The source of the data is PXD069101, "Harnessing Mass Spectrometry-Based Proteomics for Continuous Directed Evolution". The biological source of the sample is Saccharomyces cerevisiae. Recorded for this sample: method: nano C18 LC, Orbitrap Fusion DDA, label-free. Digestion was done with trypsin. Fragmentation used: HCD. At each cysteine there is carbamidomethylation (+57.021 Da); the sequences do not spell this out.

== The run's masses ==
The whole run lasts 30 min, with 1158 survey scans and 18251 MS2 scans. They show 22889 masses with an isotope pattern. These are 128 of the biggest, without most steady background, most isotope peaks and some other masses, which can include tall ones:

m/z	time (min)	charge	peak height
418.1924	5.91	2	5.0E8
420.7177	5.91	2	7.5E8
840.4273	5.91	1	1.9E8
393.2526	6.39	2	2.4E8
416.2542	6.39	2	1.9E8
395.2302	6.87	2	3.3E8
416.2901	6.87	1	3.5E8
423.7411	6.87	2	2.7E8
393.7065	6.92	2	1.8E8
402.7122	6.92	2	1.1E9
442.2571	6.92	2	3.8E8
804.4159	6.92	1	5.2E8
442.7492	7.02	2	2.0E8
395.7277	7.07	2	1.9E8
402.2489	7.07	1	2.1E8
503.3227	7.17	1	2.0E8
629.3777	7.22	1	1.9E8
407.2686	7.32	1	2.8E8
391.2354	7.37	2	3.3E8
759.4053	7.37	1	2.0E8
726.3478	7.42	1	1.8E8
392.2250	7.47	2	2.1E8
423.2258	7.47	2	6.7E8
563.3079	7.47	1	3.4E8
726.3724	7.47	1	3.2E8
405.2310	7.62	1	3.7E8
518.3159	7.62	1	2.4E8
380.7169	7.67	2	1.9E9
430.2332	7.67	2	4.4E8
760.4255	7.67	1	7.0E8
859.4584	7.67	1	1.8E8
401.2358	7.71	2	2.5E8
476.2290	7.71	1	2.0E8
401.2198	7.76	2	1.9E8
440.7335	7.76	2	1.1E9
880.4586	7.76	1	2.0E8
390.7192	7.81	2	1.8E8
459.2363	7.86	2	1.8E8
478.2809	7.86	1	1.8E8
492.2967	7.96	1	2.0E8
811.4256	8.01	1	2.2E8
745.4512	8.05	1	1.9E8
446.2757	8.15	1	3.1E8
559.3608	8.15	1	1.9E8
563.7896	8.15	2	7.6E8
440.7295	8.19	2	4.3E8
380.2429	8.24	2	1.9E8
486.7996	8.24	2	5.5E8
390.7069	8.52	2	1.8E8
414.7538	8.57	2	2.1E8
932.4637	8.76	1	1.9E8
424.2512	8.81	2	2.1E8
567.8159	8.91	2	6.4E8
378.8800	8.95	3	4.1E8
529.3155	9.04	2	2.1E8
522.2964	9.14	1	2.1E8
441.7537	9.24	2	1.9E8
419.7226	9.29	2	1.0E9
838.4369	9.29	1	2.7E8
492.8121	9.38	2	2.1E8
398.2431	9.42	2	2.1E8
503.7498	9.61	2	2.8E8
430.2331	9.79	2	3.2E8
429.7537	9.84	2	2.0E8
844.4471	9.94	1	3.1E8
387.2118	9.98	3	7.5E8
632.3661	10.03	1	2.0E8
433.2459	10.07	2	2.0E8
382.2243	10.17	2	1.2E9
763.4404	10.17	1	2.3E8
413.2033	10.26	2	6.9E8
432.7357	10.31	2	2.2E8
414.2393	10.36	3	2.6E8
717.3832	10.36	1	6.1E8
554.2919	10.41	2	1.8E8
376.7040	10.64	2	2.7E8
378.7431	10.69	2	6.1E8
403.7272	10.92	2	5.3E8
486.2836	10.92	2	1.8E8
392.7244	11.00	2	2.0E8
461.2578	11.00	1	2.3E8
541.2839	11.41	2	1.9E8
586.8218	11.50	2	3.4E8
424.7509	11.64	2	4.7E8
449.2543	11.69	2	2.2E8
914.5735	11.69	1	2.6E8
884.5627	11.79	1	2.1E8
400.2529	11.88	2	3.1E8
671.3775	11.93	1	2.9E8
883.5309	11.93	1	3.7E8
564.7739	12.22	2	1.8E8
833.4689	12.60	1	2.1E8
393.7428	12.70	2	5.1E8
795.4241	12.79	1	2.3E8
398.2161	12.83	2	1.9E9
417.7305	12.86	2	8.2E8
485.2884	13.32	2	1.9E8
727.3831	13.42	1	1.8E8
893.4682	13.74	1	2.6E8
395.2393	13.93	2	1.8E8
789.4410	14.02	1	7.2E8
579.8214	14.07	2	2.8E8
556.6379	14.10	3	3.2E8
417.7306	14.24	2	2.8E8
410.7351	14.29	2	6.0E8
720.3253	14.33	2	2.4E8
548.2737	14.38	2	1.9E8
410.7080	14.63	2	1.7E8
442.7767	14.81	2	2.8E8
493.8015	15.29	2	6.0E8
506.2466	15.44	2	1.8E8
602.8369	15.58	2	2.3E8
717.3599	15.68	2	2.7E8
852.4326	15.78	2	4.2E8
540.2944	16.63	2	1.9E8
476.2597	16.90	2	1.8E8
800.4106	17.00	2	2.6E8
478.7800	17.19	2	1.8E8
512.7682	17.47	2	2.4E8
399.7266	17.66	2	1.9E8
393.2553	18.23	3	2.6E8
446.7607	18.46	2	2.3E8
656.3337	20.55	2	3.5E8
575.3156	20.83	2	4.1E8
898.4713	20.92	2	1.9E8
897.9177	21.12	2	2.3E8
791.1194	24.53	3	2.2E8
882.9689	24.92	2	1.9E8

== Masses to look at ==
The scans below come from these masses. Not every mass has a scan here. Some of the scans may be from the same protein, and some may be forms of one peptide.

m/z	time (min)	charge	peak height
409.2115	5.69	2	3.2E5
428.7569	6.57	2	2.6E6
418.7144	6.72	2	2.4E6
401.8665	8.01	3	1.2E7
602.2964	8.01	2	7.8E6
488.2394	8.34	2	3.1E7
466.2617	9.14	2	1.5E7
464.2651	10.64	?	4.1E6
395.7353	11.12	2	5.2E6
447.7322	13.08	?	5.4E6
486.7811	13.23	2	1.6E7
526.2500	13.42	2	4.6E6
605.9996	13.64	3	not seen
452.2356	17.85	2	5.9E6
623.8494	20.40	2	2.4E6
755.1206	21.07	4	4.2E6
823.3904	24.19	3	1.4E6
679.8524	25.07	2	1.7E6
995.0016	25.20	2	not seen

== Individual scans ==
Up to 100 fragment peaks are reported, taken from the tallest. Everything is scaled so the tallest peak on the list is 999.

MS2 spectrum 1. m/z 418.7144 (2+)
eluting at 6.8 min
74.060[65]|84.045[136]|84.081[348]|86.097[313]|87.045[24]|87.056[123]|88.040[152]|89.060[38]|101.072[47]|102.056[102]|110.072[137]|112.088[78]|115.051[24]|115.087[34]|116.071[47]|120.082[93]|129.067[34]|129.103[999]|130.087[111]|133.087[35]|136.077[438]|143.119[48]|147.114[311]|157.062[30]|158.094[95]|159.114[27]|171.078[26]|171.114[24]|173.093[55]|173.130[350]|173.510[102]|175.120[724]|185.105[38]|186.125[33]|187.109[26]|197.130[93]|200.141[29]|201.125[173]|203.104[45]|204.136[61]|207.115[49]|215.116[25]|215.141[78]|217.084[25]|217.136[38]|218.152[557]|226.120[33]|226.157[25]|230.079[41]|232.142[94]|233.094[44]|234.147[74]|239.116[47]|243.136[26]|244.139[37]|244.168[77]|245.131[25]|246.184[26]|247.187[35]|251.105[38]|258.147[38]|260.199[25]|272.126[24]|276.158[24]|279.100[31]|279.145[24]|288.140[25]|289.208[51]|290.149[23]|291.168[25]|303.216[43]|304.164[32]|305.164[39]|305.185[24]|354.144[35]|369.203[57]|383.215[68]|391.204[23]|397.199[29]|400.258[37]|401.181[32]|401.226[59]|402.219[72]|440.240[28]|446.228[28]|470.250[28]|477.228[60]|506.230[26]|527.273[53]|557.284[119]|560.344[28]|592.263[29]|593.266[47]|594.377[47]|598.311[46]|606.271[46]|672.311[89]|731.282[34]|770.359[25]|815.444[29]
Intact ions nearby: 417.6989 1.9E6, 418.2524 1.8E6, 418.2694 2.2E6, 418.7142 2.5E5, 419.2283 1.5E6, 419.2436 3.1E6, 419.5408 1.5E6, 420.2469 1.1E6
Peak annotations: no ion series assigned
Best candidate: no peptide assigned

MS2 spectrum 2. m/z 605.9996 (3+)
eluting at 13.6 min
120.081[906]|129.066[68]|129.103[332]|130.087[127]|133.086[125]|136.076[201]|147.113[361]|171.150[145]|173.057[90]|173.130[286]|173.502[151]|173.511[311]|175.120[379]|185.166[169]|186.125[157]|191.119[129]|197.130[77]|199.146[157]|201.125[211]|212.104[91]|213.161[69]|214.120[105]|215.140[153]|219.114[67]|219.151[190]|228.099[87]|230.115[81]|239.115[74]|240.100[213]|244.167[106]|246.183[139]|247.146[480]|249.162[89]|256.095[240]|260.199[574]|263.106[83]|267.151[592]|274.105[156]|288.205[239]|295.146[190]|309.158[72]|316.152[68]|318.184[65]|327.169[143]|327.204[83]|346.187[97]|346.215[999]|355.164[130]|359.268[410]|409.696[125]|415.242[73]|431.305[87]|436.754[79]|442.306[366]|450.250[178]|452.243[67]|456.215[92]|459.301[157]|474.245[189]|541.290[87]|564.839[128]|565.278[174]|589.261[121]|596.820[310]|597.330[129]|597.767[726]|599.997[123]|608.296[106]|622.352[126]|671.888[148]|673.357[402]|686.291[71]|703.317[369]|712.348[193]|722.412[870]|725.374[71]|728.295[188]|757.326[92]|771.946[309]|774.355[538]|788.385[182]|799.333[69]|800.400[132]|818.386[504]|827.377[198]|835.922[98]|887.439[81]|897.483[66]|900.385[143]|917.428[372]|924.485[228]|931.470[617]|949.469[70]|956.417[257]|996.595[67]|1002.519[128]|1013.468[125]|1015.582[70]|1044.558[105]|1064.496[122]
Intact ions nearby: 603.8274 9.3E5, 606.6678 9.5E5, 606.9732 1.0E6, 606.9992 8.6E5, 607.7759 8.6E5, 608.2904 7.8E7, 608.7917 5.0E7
Peak annotations: no ion series assigned
Best candidate: unassigned

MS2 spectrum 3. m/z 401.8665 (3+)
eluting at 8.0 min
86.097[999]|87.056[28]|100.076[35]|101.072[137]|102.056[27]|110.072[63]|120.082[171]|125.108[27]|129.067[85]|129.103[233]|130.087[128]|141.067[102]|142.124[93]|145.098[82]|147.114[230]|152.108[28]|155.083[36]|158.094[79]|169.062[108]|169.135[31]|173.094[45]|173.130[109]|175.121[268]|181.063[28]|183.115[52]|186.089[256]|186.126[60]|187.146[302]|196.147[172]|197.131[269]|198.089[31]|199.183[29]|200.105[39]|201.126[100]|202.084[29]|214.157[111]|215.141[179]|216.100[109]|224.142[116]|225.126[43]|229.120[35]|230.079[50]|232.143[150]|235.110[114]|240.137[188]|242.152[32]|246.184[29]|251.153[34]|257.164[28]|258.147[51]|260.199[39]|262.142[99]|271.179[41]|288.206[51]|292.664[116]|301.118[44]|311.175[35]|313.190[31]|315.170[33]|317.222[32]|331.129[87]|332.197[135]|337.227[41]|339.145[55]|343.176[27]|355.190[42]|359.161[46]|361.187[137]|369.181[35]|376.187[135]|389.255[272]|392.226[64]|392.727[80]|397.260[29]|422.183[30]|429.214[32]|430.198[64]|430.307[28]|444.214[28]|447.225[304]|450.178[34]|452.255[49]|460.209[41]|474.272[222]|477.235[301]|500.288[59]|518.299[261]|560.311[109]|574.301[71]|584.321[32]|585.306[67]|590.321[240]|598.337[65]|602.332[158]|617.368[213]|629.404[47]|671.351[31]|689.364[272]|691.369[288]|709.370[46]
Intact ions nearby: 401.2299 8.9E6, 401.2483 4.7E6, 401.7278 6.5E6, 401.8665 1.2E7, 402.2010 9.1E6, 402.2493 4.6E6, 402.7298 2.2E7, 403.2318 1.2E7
Peak annotations:
147.11,y1 +K
260.20,y2 +L
397.26,y3 +H
598.34,y5 +SN
216.10,b2 +TN
331.13,b3 +D
129.10,y1-H2O
130.09,y1-NH3
709.37,y6-NH3
355.19,y6-NH3^2
198.09,b2-H2O
86.10,immonium L/I
87.06,immonium N
101.07,immonium Q
110.07,immonium H
120.08,immonium F
Best candidate: TNDFQSNHLK - 0.99
From: Ornithine carbamoyltransferase (ARG3, P05150)

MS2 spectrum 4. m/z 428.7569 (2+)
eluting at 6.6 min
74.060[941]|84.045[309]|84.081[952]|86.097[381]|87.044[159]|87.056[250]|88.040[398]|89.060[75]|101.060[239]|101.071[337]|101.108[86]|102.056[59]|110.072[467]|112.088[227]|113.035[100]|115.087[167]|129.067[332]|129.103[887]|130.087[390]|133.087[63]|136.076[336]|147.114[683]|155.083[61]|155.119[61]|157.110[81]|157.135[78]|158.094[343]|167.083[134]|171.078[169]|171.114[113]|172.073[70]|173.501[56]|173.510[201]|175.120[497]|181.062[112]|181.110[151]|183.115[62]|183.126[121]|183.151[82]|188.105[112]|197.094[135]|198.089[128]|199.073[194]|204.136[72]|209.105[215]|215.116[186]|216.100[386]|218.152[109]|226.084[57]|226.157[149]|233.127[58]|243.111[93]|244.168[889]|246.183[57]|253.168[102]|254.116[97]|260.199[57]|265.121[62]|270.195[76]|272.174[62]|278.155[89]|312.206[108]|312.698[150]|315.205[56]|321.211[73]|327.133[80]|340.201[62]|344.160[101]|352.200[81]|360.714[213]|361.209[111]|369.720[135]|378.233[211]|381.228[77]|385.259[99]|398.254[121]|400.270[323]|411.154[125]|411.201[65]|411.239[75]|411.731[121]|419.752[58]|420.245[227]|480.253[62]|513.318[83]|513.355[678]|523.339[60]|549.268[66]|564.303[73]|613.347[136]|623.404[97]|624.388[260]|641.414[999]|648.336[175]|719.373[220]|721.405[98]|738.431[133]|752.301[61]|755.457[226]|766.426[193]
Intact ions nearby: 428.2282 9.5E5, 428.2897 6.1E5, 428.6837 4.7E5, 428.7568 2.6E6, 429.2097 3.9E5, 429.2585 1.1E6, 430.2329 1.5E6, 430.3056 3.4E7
Peak annotations:
147.11,y1 +K
244.17,y2 +P
513.36,y4 +RL
641.41,y5 +Q
321.21,y5^2
755.46,y6 +N
378.23,y6^2
216.10,b2 +TN
344.16,b3 +Q
613.35,b5 +RL
129.10,y1-H2O
130.09,y1-NH3
226.16,y2-H2O
624.39,y5-NH3
312.70,y5-NH3^2
738.43,y6-NH3
369.72,y6-NH3^2
198.09,b2-H2O
199.07,b2-NH3
327.13,b3-NH3
74.06,a1
188.11,a2
419.75,precursor-H2O^2
420.25,precursor-NH3^2
398.25,QRL internal
84.05,immonium Q-NH3
84.08,immonium K-NH3
86.10,immonium L/I
87.06,immonium N
101.07,immonium Q
101.11,immonium K
112.09,immonium R-NH3
Best candidate: TNQRLPK - 0.85; else TNQLRPK - 0.15
The peaks leave doubt about the order of one residue pair.
From: Phosphoacetylglucosamine mutase (PCM1, P38628)

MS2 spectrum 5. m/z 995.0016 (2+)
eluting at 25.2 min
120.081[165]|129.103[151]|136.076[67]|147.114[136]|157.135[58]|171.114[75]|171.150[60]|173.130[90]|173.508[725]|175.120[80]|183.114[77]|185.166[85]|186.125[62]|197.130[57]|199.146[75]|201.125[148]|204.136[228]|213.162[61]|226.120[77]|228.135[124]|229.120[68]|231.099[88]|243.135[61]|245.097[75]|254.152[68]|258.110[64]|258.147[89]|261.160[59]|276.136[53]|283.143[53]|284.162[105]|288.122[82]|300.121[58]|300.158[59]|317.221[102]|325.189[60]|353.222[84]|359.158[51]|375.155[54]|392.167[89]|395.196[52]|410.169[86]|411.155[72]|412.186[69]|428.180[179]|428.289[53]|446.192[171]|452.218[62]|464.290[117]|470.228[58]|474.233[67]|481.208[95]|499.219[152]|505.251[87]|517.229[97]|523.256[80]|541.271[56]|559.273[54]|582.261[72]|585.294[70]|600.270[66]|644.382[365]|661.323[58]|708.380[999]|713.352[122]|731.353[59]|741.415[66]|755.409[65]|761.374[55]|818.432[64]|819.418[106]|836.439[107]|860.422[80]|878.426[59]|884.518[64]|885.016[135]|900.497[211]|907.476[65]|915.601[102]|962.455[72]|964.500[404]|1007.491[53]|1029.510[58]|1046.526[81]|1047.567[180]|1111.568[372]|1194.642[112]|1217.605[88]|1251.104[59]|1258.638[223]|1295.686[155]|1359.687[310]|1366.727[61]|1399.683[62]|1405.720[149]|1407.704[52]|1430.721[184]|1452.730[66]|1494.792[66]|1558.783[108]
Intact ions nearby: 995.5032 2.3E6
Peak annotations:
147.11,y1 +K
204.14,y2 +G
317.22,y3 +L
464.29,y4 +F
708.38,y6 +PM(+15.99)
836.44,y7 +Q
907.48,y8 +A
964.50,y9 +G
1111.57,y10 +F
1258.64,y11 +F
1359.69,y12 +T
1430.72,y13 +A
1558.78,y15 +GA
201.13,b2 +IS
559.27,b6
878.43,b9 +ATF
129.10,y1-H2O
186.13,y2-H2O
644.38,y6-CH4SO
819.42,y7-NH3
900.50,y9-CH4SO
1047.57,y10-CH4SO
1194.64,y11-CH4SO
1295.69,y12-CH4SO
1366.73,y13-CH4SO
1494.79,y15-CH4SO
183.11,b2-H2O
284.16,b3-H2O
470.23,b5-H2O
541.27,b6-H2O
713.35,b8-H2O
860.42,b9-H2O
1007.49,b10-H2O
173.13,a2
171.11,LG internal
226.12,QP internal
231.10,TE internal
245.10,PM(+15.99) internal
258.11,EGA internal
261.16,FL internal
276.14,FGA internal
288.12,TEG internal
359.16,TEGA internal
375.16,STEG internal
392.17,PM(+15.99)F internal
505.25,PM(+15.99)FL internal
120.08,immonium F
Best candidate: ISTEGAATFFGAQPM(+15.99)FLGK - 0.98
From: Ornithine carbamoyltransferase (ARG3, P05150)

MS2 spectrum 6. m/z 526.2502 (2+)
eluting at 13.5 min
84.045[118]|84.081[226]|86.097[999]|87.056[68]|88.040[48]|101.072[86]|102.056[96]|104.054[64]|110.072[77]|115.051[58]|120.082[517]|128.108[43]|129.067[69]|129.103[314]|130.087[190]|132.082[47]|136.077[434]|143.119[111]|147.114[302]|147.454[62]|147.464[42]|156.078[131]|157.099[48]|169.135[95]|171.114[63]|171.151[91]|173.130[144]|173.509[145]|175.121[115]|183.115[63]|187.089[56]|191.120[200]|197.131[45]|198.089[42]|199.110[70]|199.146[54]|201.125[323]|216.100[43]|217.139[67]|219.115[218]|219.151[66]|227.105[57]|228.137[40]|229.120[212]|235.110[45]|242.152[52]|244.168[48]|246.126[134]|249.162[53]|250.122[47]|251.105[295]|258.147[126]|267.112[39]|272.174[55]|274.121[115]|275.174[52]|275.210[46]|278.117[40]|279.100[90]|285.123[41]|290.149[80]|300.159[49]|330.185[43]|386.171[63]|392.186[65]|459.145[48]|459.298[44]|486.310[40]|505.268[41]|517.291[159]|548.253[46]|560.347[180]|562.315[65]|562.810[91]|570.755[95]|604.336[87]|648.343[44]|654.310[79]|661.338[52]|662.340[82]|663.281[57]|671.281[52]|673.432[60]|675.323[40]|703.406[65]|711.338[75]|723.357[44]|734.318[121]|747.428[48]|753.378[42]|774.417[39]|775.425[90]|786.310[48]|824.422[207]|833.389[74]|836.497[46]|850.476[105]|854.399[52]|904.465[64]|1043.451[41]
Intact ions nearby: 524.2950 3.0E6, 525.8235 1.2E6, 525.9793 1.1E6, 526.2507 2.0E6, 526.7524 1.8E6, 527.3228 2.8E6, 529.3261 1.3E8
Peak annotations:
156.08,y1 +H
285.12,y2 +E
386.17,y3 +T
663.28,y5 +NY
734.32,y6 +A
833.39,y7 +V
219.12,b2 +FA
267.11,y2-H2O
191.12,a2
84.05,immonium E-H2O
87.06,immonium N
102.06,immonium E
110.07,immonium H
120.08,immonium F
136.08,immonium Y
Best candidate: FAVANYTEH - 0.85; else other - 0.15
From: 2-isopropylmalate synthase (LEU4, P06208)

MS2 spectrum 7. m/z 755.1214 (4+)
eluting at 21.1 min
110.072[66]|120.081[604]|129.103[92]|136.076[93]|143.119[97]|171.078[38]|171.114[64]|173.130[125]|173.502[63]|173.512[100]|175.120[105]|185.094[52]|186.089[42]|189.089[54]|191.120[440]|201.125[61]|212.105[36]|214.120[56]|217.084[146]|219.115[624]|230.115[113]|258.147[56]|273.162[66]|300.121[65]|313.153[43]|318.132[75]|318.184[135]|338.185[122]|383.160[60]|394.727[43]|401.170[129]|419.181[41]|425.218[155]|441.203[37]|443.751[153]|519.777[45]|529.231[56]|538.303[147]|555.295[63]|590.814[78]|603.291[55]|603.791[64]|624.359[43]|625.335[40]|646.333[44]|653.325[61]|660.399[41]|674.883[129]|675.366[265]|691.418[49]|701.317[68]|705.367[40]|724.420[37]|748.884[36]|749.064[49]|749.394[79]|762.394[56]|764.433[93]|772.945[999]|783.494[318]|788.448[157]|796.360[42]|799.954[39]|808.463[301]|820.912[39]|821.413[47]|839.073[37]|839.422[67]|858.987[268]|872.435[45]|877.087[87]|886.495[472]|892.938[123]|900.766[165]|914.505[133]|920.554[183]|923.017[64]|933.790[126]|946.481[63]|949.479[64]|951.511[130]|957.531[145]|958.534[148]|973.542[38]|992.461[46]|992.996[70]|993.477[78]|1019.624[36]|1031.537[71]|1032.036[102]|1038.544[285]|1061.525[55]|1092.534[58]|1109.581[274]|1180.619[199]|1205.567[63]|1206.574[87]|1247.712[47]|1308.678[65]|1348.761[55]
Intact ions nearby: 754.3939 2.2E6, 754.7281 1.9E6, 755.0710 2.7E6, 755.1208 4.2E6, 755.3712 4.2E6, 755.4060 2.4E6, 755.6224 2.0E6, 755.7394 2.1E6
Peak annotations:
175.12,y1 +R
338.19,y2 +Y
425.22,y3 +S
538.30,y4 +L
675.37,y5 +H
788.45,y6 +I
394.73,y6^2
951.51,y7 +Y
1038.54,y8 +S
519.78,y8^2
1109.58,y9 +A
555.30,y9^2
1180.62,y10 +A
590.81,y10^2
1308.68,y11 +Q
705.37,y12^2 +T
748.88,y13^2 +S
820.91,y15^2 +GS
892.94,y17^2 +GS
949.48,y18^2 +L
993.00,y19^2 +S
1061.53,y20^2 +H
839.07,y23^3 +YTE
877.09,y24^3 +N
900.77,y25^3 +A
933.79,y26^3 +V
219.12,b2 +FA
318.18,b3 +V
646.33,y11-NH3^2
796.36,b16-NH3^2
191.12,a2
143.12,AV-CO internal
171.08,ST-H2O internal
171.11,AV internal
173.13,SL-CO internal
186.09,AN internal
189.09,ST internal
201.13,SL internal
212.11,TQ-H2O internal
230.12,TQ internal
258.15,SLG internal
110.07,immonium H
120.08,immonium F
136.08,immonium Y
821.41,y15^2 iso1
Best candidate: FAVANYTEHSLGSGSSTQAASYIHLSYR - 0.99
From: 2-isopropylmalate synthase (LEU4, P06208)

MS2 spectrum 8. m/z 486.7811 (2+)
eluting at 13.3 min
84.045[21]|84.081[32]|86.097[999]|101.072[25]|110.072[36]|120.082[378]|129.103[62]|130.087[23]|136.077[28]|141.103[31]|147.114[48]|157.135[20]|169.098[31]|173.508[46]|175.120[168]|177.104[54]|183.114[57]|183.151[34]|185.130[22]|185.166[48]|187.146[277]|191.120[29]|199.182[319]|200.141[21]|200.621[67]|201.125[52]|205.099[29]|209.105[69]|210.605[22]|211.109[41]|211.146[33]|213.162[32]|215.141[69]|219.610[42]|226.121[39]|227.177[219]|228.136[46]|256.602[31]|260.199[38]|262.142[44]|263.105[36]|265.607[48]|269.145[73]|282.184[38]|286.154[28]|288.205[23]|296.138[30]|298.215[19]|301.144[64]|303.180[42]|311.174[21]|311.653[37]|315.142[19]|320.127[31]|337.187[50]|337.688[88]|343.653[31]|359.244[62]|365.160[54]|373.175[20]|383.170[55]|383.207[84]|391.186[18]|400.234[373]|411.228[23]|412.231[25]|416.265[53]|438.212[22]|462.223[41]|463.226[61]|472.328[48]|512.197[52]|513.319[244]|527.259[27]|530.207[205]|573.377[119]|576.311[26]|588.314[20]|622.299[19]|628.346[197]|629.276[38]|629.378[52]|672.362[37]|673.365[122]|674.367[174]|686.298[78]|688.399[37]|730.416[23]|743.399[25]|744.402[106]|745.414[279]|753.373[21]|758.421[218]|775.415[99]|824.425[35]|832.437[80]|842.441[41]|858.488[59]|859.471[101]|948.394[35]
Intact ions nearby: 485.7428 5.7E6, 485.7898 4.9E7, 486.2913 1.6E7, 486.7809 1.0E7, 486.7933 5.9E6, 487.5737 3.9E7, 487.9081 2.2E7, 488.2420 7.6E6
Peak annotations:
175.12,y1 +R
288.21,y2 +L
359.24,y3 +A
472.33,y4 +L
573.38,y5 +T
688.40,y6 +D
859.47,y8 +NG
228.14,b2 +LN
842.44,y8-NH3
211.11,b2-NH3
200.14,a2
86.10,immonium L/I
Best candidate: LNGDTLALR - 0.99
From: Phosphoacetylglucosamine mutase (PCM1, P38628)
Looks chimeric with: ILAPLAEDK, charge 2, m/z 485.29; its peaks: y1 147.11, b2 227.18, y2 262.14, b3 298.22, y3 391.19, y4 462.22, y6 672.36, y7 743.40

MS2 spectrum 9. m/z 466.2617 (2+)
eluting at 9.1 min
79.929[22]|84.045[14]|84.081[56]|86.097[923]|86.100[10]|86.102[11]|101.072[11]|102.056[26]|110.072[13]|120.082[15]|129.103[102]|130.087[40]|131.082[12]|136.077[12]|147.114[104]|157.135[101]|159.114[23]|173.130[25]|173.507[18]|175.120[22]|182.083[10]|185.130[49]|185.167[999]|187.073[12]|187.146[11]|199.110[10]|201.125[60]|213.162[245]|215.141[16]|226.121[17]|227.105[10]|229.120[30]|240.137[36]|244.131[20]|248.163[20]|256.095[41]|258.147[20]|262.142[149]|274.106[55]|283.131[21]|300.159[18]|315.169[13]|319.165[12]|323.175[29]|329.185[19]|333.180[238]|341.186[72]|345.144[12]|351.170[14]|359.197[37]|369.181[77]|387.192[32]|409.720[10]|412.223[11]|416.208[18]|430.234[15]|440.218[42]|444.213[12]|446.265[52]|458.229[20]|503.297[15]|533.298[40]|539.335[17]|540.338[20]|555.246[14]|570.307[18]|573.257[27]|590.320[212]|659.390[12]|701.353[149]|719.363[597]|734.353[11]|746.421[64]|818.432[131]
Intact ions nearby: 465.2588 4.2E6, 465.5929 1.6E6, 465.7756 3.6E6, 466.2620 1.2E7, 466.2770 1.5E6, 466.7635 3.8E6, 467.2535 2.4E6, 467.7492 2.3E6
Peak annotations:
147.11,y1 +K
262.14,y2 +D
333.18,y3 +A
446.27,y4 +I
533.30,y5 +S
590.32,y6 +G
719.36,y7 +E
818.43,y8 +V
409.72,y8^2
213.16,b2 +LV
129.10,y1-H2O
130.09,y1-NH3
244.13,y2-H2O
315.17,y3-H2O
258.15,y5-H2O^2
701.35,y7-H2O
185.17,a2
157.14,IA-CO internal
173.13,SI-CO internal
185.13,IA internal
187.07,EG internal
201.13,SI internal
229.12,VE internal
256.10,EGS-H2O internal
274.11,EGS internal
300.16,IAD internal
329.19,GSIA internal
387.19,EGSI internal
84.05,immonium E-H2O
84.08,immonium K-NH3
86.10,immonium L/I
102.06,immonium E
Best candidate: LVEGSIADK - 0.99
From: Protein HMF1 (HMF1, P40037)

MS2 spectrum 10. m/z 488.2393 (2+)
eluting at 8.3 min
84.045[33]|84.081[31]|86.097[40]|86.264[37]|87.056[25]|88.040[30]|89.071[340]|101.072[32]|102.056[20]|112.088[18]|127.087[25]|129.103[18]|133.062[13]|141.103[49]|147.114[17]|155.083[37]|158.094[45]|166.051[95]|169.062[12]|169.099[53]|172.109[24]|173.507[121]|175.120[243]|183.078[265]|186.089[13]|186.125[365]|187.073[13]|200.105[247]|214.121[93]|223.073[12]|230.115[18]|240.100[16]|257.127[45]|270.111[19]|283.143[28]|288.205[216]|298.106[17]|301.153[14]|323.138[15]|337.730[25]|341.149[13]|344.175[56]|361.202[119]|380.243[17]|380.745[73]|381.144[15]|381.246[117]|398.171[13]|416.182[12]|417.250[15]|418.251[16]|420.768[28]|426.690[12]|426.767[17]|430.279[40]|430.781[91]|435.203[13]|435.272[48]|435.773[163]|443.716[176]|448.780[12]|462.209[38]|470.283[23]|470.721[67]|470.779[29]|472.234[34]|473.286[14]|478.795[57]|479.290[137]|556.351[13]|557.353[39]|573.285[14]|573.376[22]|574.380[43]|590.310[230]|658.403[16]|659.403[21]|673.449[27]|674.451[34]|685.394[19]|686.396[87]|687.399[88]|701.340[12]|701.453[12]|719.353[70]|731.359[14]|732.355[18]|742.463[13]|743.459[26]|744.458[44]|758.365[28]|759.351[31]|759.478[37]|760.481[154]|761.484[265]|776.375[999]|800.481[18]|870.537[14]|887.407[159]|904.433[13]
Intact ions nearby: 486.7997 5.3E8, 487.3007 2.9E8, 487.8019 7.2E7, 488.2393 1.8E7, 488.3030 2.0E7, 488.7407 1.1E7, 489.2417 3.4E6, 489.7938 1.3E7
Peak annotations:
175.12,y1 +R
361.20,y2 +W
590.31,y4 +TQ
719.35,y5 +E
776.38,y6 +G
904.43,y7 +Q
200.11,b2 +AQ
257.13,b3 +G
158.09,y1-NH3
344.18,y2-NH3
472.23,y3-NH3
573.29,y4-NH3
701.34,y5-H2O
758.37,y6-H2O
759.35,y6-NH3
887.41,y7-NH3
443.72,y7-H2O^2
183.08,b2-NH3
240.10,b3-NH3
172.11,a2
169.06,GE-H2O internal
186.09,QG internal
187.07,GE internal
230.12,TQ internal
416.18,QGET internal
84.05,immonium E-H2O
101.07,immonium Q
102.06,immonium E
112.09,immonium R-NH3
Best candidate: AQGETQWR - 0.99
From: 2-isopropylmalate synthase (LEU4, P06208)

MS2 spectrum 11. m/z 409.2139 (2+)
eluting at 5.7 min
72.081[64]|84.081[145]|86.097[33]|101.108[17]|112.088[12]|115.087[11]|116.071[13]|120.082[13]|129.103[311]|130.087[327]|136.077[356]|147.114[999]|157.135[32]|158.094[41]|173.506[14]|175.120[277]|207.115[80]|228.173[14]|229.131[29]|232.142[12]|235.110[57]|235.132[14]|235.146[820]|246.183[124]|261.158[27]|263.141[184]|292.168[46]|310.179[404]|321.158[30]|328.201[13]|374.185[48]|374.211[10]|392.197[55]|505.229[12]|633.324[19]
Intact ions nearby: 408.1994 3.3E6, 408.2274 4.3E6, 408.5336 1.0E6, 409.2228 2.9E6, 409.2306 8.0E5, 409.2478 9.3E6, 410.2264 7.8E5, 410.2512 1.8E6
Peak annotations:
147.11,y1 +K
129.10,y1-H2O
130.09,y1-NH3
235.11,b4-NH3^2
72.08,immonium V
84.08,immonium K-NH3
101.11,immonium K
112.09,immonium R-NH3
Best candidate: RDDVNAK - 0.60; else other - 0.40
From: Glutamate synthase [NADH] (GLT1, Q12680), if the peptide is right

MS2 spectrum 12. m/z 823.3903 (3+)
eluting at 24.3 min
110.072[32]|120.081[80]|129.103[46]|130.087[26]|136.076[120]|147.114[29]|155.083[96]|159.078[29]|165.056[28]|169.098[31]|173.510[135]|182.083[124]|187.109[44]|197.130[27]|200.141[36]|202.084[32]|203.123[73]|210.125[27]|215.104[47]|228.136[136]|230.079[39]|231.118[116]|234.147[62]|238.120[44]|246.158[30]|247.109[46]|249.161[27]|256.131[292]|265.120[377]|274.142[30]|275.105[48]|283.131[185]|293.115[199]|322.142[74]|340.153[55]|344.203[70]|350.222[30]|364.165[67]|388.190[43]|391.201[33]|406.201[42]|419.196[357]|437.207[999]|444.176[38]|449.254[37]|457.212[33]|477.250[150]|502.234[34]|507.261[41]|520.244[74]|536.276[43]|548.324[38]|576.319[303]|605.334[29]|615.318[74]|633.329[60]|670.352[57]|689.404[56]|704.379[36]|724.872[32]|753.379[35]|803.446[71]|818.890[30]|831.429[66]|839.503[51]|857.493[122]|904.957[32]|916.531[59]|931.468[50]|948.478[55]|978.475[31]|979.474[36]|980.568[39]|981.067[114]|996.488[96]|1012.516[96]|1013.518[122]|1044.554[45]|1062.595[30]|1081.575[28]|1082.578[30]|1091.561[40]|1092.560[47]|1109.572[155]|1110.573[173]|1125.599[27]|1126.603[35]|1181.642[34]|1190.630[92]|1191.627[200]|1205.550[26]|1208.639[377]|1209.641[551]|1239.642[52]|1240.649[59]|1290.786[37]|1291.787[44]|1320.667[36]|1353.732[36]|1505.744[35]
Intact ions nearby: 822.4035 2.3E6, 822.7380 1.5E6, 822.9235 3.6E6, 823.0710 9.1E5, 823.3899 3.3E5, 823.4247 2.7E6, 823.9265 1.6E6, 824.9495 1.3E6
Peak annotations:
147.11,y1 +K
234.15,y2 +S
670.35,y6
931.47,y8 +NF
1044.55,y9 +L
1191.63,y10 +F
1320.67,y11 +E
1505.74,y13 +NA
753.38,y13^2
831.43,y15^2 +GV
904.96,y16^2 +F
948.48,y17^2 +S
215.10,b2 +VD
444.18,b4 +ND
129.10,y1-H2O
130.09,y1-NH3
187.11,a2
110.07,immonium H
120.08,immonium F
Best candidate: VDNDESFGVNAEFLNFHEAVSK - 0.90
From: Uncharacterized protein YMR315W (YMR315W, Q04869)

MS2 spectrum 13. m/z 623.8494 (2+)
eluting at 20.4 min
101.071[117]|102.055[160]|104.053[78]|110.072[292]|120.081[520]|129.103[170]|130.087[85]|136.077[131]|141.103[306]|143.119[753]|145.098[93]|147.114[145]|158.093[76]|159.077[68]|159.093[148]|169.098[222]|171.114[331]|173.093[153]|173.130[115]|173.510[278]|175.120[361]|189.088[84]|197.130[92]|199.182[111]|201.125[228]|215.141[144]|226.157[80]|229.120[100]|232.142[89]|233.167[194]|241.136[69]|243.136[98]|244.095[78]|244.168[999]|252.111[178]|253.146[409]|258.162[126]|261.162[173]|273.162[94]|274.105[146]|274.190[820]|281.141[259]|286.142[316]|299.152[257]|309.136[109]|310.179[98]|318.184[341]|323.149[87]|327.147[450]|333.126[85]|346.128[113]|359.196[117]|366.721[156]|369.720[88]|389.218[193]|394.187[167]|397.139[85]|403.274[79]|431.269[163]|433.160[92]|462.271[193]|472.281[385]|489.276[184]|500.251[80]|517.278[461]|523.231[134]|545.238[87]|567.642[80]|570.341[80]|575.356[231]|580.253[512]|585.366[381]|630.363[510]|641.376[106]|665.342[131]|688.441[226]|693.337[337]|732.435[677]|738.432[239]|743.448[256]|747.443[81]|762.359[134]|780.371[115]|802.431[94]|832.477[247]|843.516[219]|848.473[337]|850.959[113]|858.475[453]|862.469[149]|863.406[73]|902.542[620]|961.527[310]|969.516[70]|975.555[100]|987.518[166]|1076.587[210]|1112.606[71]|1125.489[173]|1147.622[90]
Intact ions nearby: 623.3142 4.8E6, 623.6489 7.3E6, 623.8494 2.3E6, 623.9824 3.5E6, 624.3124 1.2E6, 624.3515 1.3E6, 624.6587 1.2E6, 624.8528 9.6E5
Peak annotations:
175.12,y1 +R
274.19,y2 +V
462.27,y4 +TS
575.36,y5 +I
688.44,y6 +L
848.47,y7 +C
1076.59,y9 +DL
1147.62,y10 +A
171.11,b2 +VA
286.14,b3 +D
158.09,y1-NH3
472.28,y8-H2O^2
143.12,a2
Best candidate: VADLCLITSVR - 0.99
From: Trehalose-phosphatase (TPS2, P31688)

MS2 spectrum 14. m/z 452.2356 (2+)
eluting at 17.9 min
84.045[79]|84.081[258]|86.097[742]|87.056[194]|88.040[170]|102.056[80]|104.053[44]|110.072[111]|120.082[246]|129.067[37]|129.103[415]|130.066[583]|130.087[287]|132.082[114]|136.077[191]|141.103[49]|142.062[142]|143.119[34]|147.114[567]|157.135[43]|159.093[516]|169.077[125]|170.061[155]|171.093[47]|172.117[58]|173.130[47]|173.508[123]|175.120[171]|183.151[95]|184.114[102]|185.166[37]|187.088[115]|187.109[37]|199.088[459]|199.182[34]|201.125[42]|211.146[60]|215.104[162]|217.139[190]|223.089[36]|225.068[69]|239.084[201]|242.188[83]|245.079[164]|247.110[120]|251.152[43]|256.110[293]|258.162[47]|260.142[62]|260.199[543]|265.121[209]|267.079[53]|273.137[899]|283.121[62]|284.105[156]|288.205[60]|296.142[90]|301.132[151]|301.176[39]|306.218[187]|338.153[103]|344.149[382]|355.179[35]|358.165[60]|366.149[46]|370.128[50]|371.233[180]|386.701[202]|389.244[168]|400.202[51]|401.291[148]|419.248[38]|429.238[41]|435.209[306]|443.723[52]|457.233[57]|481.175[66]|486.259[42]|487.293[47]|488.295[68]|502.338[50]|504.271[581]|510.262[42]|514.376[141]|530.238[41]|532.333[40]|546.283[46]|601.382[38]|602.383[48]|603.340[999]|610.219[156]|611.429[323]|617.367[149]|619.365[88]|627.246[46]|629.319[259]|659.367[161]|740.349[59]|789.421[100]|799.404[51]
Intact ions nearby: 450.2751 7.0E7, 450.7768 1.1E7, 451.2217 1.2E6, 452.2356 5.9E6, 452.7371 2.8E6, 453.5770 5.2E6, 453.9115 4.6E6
Peak annotations:
147.11,y1 +K
260.20,y2 +L
389.24,y3 +E
504.27,y4 +D
603.34,y5 +V
789.42,y6 +W
301.13,b2 +NW
400.20,b3 +V
129.10,y1-H2O
130.09,y1-NH3
242.19,y2-H2O
371.23,y3-H2O
486.26,y4-H2O
386.70,y6-NH3^2
283.12,b2-H2O
284.11,b2-NH3
627.25,b5-NH3
87.06,a1
273.14,a2
443.72,precursor-NH3^2
187.11,VD-CO internal
215.10,VD internal
245.08,DE internal
344.15,VDE internal
358.17,DEL internal
457.23,VDEL internal
84.05,immonium E-H2O
84.08,immonium K-NH3
86.10,immonium L/I
88.04,immonium D
102.06,immonium E
159.09,immonium W
Best candidate: NWVDELK - 0.99
From: GTP-binding protein YPT52 (YPT52, P36018)

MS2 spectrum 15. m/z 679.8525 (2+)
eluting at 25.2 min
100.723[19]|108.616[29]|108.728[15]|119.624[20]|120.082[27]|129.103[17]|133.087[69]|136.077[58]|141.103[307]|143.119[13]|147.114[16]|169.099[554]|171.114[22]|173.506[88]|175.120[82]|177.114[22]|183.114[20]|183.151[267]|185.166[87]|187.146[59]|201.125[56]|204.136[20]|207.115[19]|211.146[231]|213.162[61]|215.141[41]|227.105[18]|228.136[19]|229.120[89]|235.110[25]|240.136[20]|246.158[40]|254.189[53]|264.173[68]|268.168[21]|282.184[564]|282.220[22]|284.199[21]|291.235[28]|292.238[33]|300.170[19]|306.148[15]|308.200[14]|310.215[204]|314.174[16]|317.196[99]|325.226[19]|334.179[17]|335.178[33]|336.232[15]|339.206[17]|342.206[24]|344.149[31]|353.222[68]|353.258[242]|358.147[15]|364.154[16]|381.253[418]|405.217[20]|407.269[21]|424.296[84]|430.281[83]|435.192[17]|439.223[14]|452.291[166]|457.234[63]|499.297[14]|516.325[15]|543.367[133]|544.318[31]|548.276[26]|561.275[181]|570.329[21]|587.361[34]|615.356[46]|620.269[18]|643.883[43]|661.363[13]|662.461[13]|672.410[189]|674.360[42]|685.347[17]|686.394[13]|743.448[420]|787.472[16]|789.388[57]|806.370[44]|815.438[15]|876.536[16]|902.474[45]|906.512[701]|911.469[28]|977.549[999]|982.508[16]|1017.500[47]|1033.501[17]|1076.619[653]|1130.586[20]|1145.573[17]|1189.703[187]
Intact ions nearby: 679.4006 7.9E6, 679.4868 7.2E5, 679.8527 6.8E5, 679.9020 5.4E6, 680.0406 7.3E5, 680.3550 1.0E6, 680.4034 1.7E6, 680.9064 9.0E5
Peak annotations:
147.11,y1 +K
204.14,y2 +G
335.18,y3 +M
561.28,y5 +PE
674.36,y6 +I
789.39,y7 +D
902.47,y8 +L
1017.50,y9 +D
1130.59,y10 +L
229.12,b2 +LD
342.21,b3 +L
457.23,b4 +D
685.35,b6 +LD
129.10,y1-H2O
439.22,b4-H2O
201.13,a2
Best candidate: LDLDLDIPEMGK - 0.90
From: Glutamate synthase [NADH] (GLT1, Q12680)

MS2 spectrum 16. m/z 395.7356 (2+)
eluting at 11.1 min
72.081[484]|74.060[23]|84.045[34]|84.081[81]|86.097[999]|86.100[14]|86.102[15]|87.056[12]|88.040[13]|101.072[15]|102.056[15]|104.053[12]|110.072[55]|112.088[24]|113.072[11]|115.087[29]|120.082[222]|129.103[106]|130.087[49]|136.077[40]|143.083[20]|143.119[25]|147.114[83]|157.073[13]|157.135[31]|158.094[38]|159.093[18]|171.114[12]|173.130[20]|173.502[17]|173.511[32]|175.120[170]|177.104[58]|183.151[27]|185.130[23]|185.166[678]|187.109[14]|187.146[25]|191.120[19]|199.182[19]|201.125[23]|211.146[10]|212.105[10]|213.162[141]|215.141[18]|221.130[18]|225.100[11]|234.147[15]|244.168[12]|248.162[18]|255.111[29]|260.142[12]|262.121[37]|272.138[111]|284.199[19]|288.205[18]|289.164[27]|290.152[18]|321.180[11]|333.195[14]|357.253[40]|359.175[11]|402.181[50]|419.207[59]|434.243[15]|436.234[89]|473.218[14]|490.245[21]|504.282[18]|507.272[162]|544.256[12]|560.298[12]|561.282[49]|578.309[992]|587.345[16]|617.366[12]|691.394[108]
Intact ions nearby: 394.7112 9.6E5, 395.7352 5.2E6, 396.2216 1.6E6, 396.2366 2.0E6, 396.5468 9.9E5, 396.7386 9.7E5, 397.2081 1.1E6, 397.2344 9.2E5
Peak annotations:
175.12,y1 +R
289.16,y2 +N
436.23,y3 +F
507.27,y4 +A
578.31,y5 +A
691.39,y6 +I
213.16,b2 +VI
284.20,b3 +A
158.09,y1-NH3
272.14,y2-NH3
419.21,y3-NH3
490.25,y4-NH3
561.28,y5-NH3
185.17,a2
115.09,AA-CO internal
143.08,AA internal
157.14,IA-CO internal
185.13,IA internal
262.12,FN internal
290.15,AAF internal
72.08,immonium V
86.10,immonium L/I
87.06,immonium N
112.09,immonium R-NH3
120.08,immonium F
Best candidate: VIAAFNR - 0.99
From: Uncharacterized protein YMR315W (YMR315W, Q04869)

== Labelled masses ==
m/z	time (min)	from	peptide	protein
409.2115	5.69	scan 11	RDDVNAK (uncertain)	GLT1, if the peptide is right
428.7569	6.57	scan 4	TNQRLPK	PCM1
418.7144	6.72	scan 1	unassigned	-
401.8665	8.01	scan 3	TNDFQSNHLK	ARG3
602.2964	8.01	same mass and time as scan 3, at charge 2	TNDFQSNHLK	ARG3
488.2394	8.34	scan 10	AQGETQWR	LEU4
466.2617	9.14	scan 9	LVEGSIADK	HMF1
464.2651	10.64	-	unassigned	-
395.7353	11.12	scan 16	VIAAFNR	YMR315W
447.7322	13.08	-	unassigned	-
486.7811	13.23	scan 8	LNGDTLALR	PCM1
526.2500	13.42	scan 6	FAVANYTEH	LEU4
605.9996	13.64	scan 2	unassigned	-
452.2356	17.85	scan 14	NWVDELK	YPT52
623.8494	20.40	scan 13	VADLCLITSVR	TPS2
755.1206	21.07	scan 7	FAVANYTEHSLGSGSSTQAASYIHLSYR	LEU4
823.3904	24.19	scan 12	VDNDESFGVNAEFLNFHEAVSK	YMR315W
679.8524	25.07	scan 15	LDLDLDIPEMGK	GLT1
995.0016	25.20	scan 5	ISTEGAATFFGAQPM(+15.99)FLGK	ARG3

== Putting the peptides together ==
- Scans 3 and 5: 2 peptides of Ornithine carbamoyltransferase (ARG3, P05150). These scans cover residues 44-53 and 72-90 of its 338 residues.
- Scans 4 and 8: 2 peptides of Phosphoacetylglucosamine mutase (PCM1, P38628). These scans cover residues 277-283 and 421-429 of its 557 residues.
- Scans 6, 7 and 10: 3 peptides of 2-isopropylmalate synthase (LEU4, P06208). These scans cover residues 385-392 and 533-560 of its 619 residues.
- Scans 12 and 16: 2 peptides of Uncharacterized protein YMR315W (YMR315W, Q04869). These scans cover residues 32-38 and 289-310 of its 349 residues.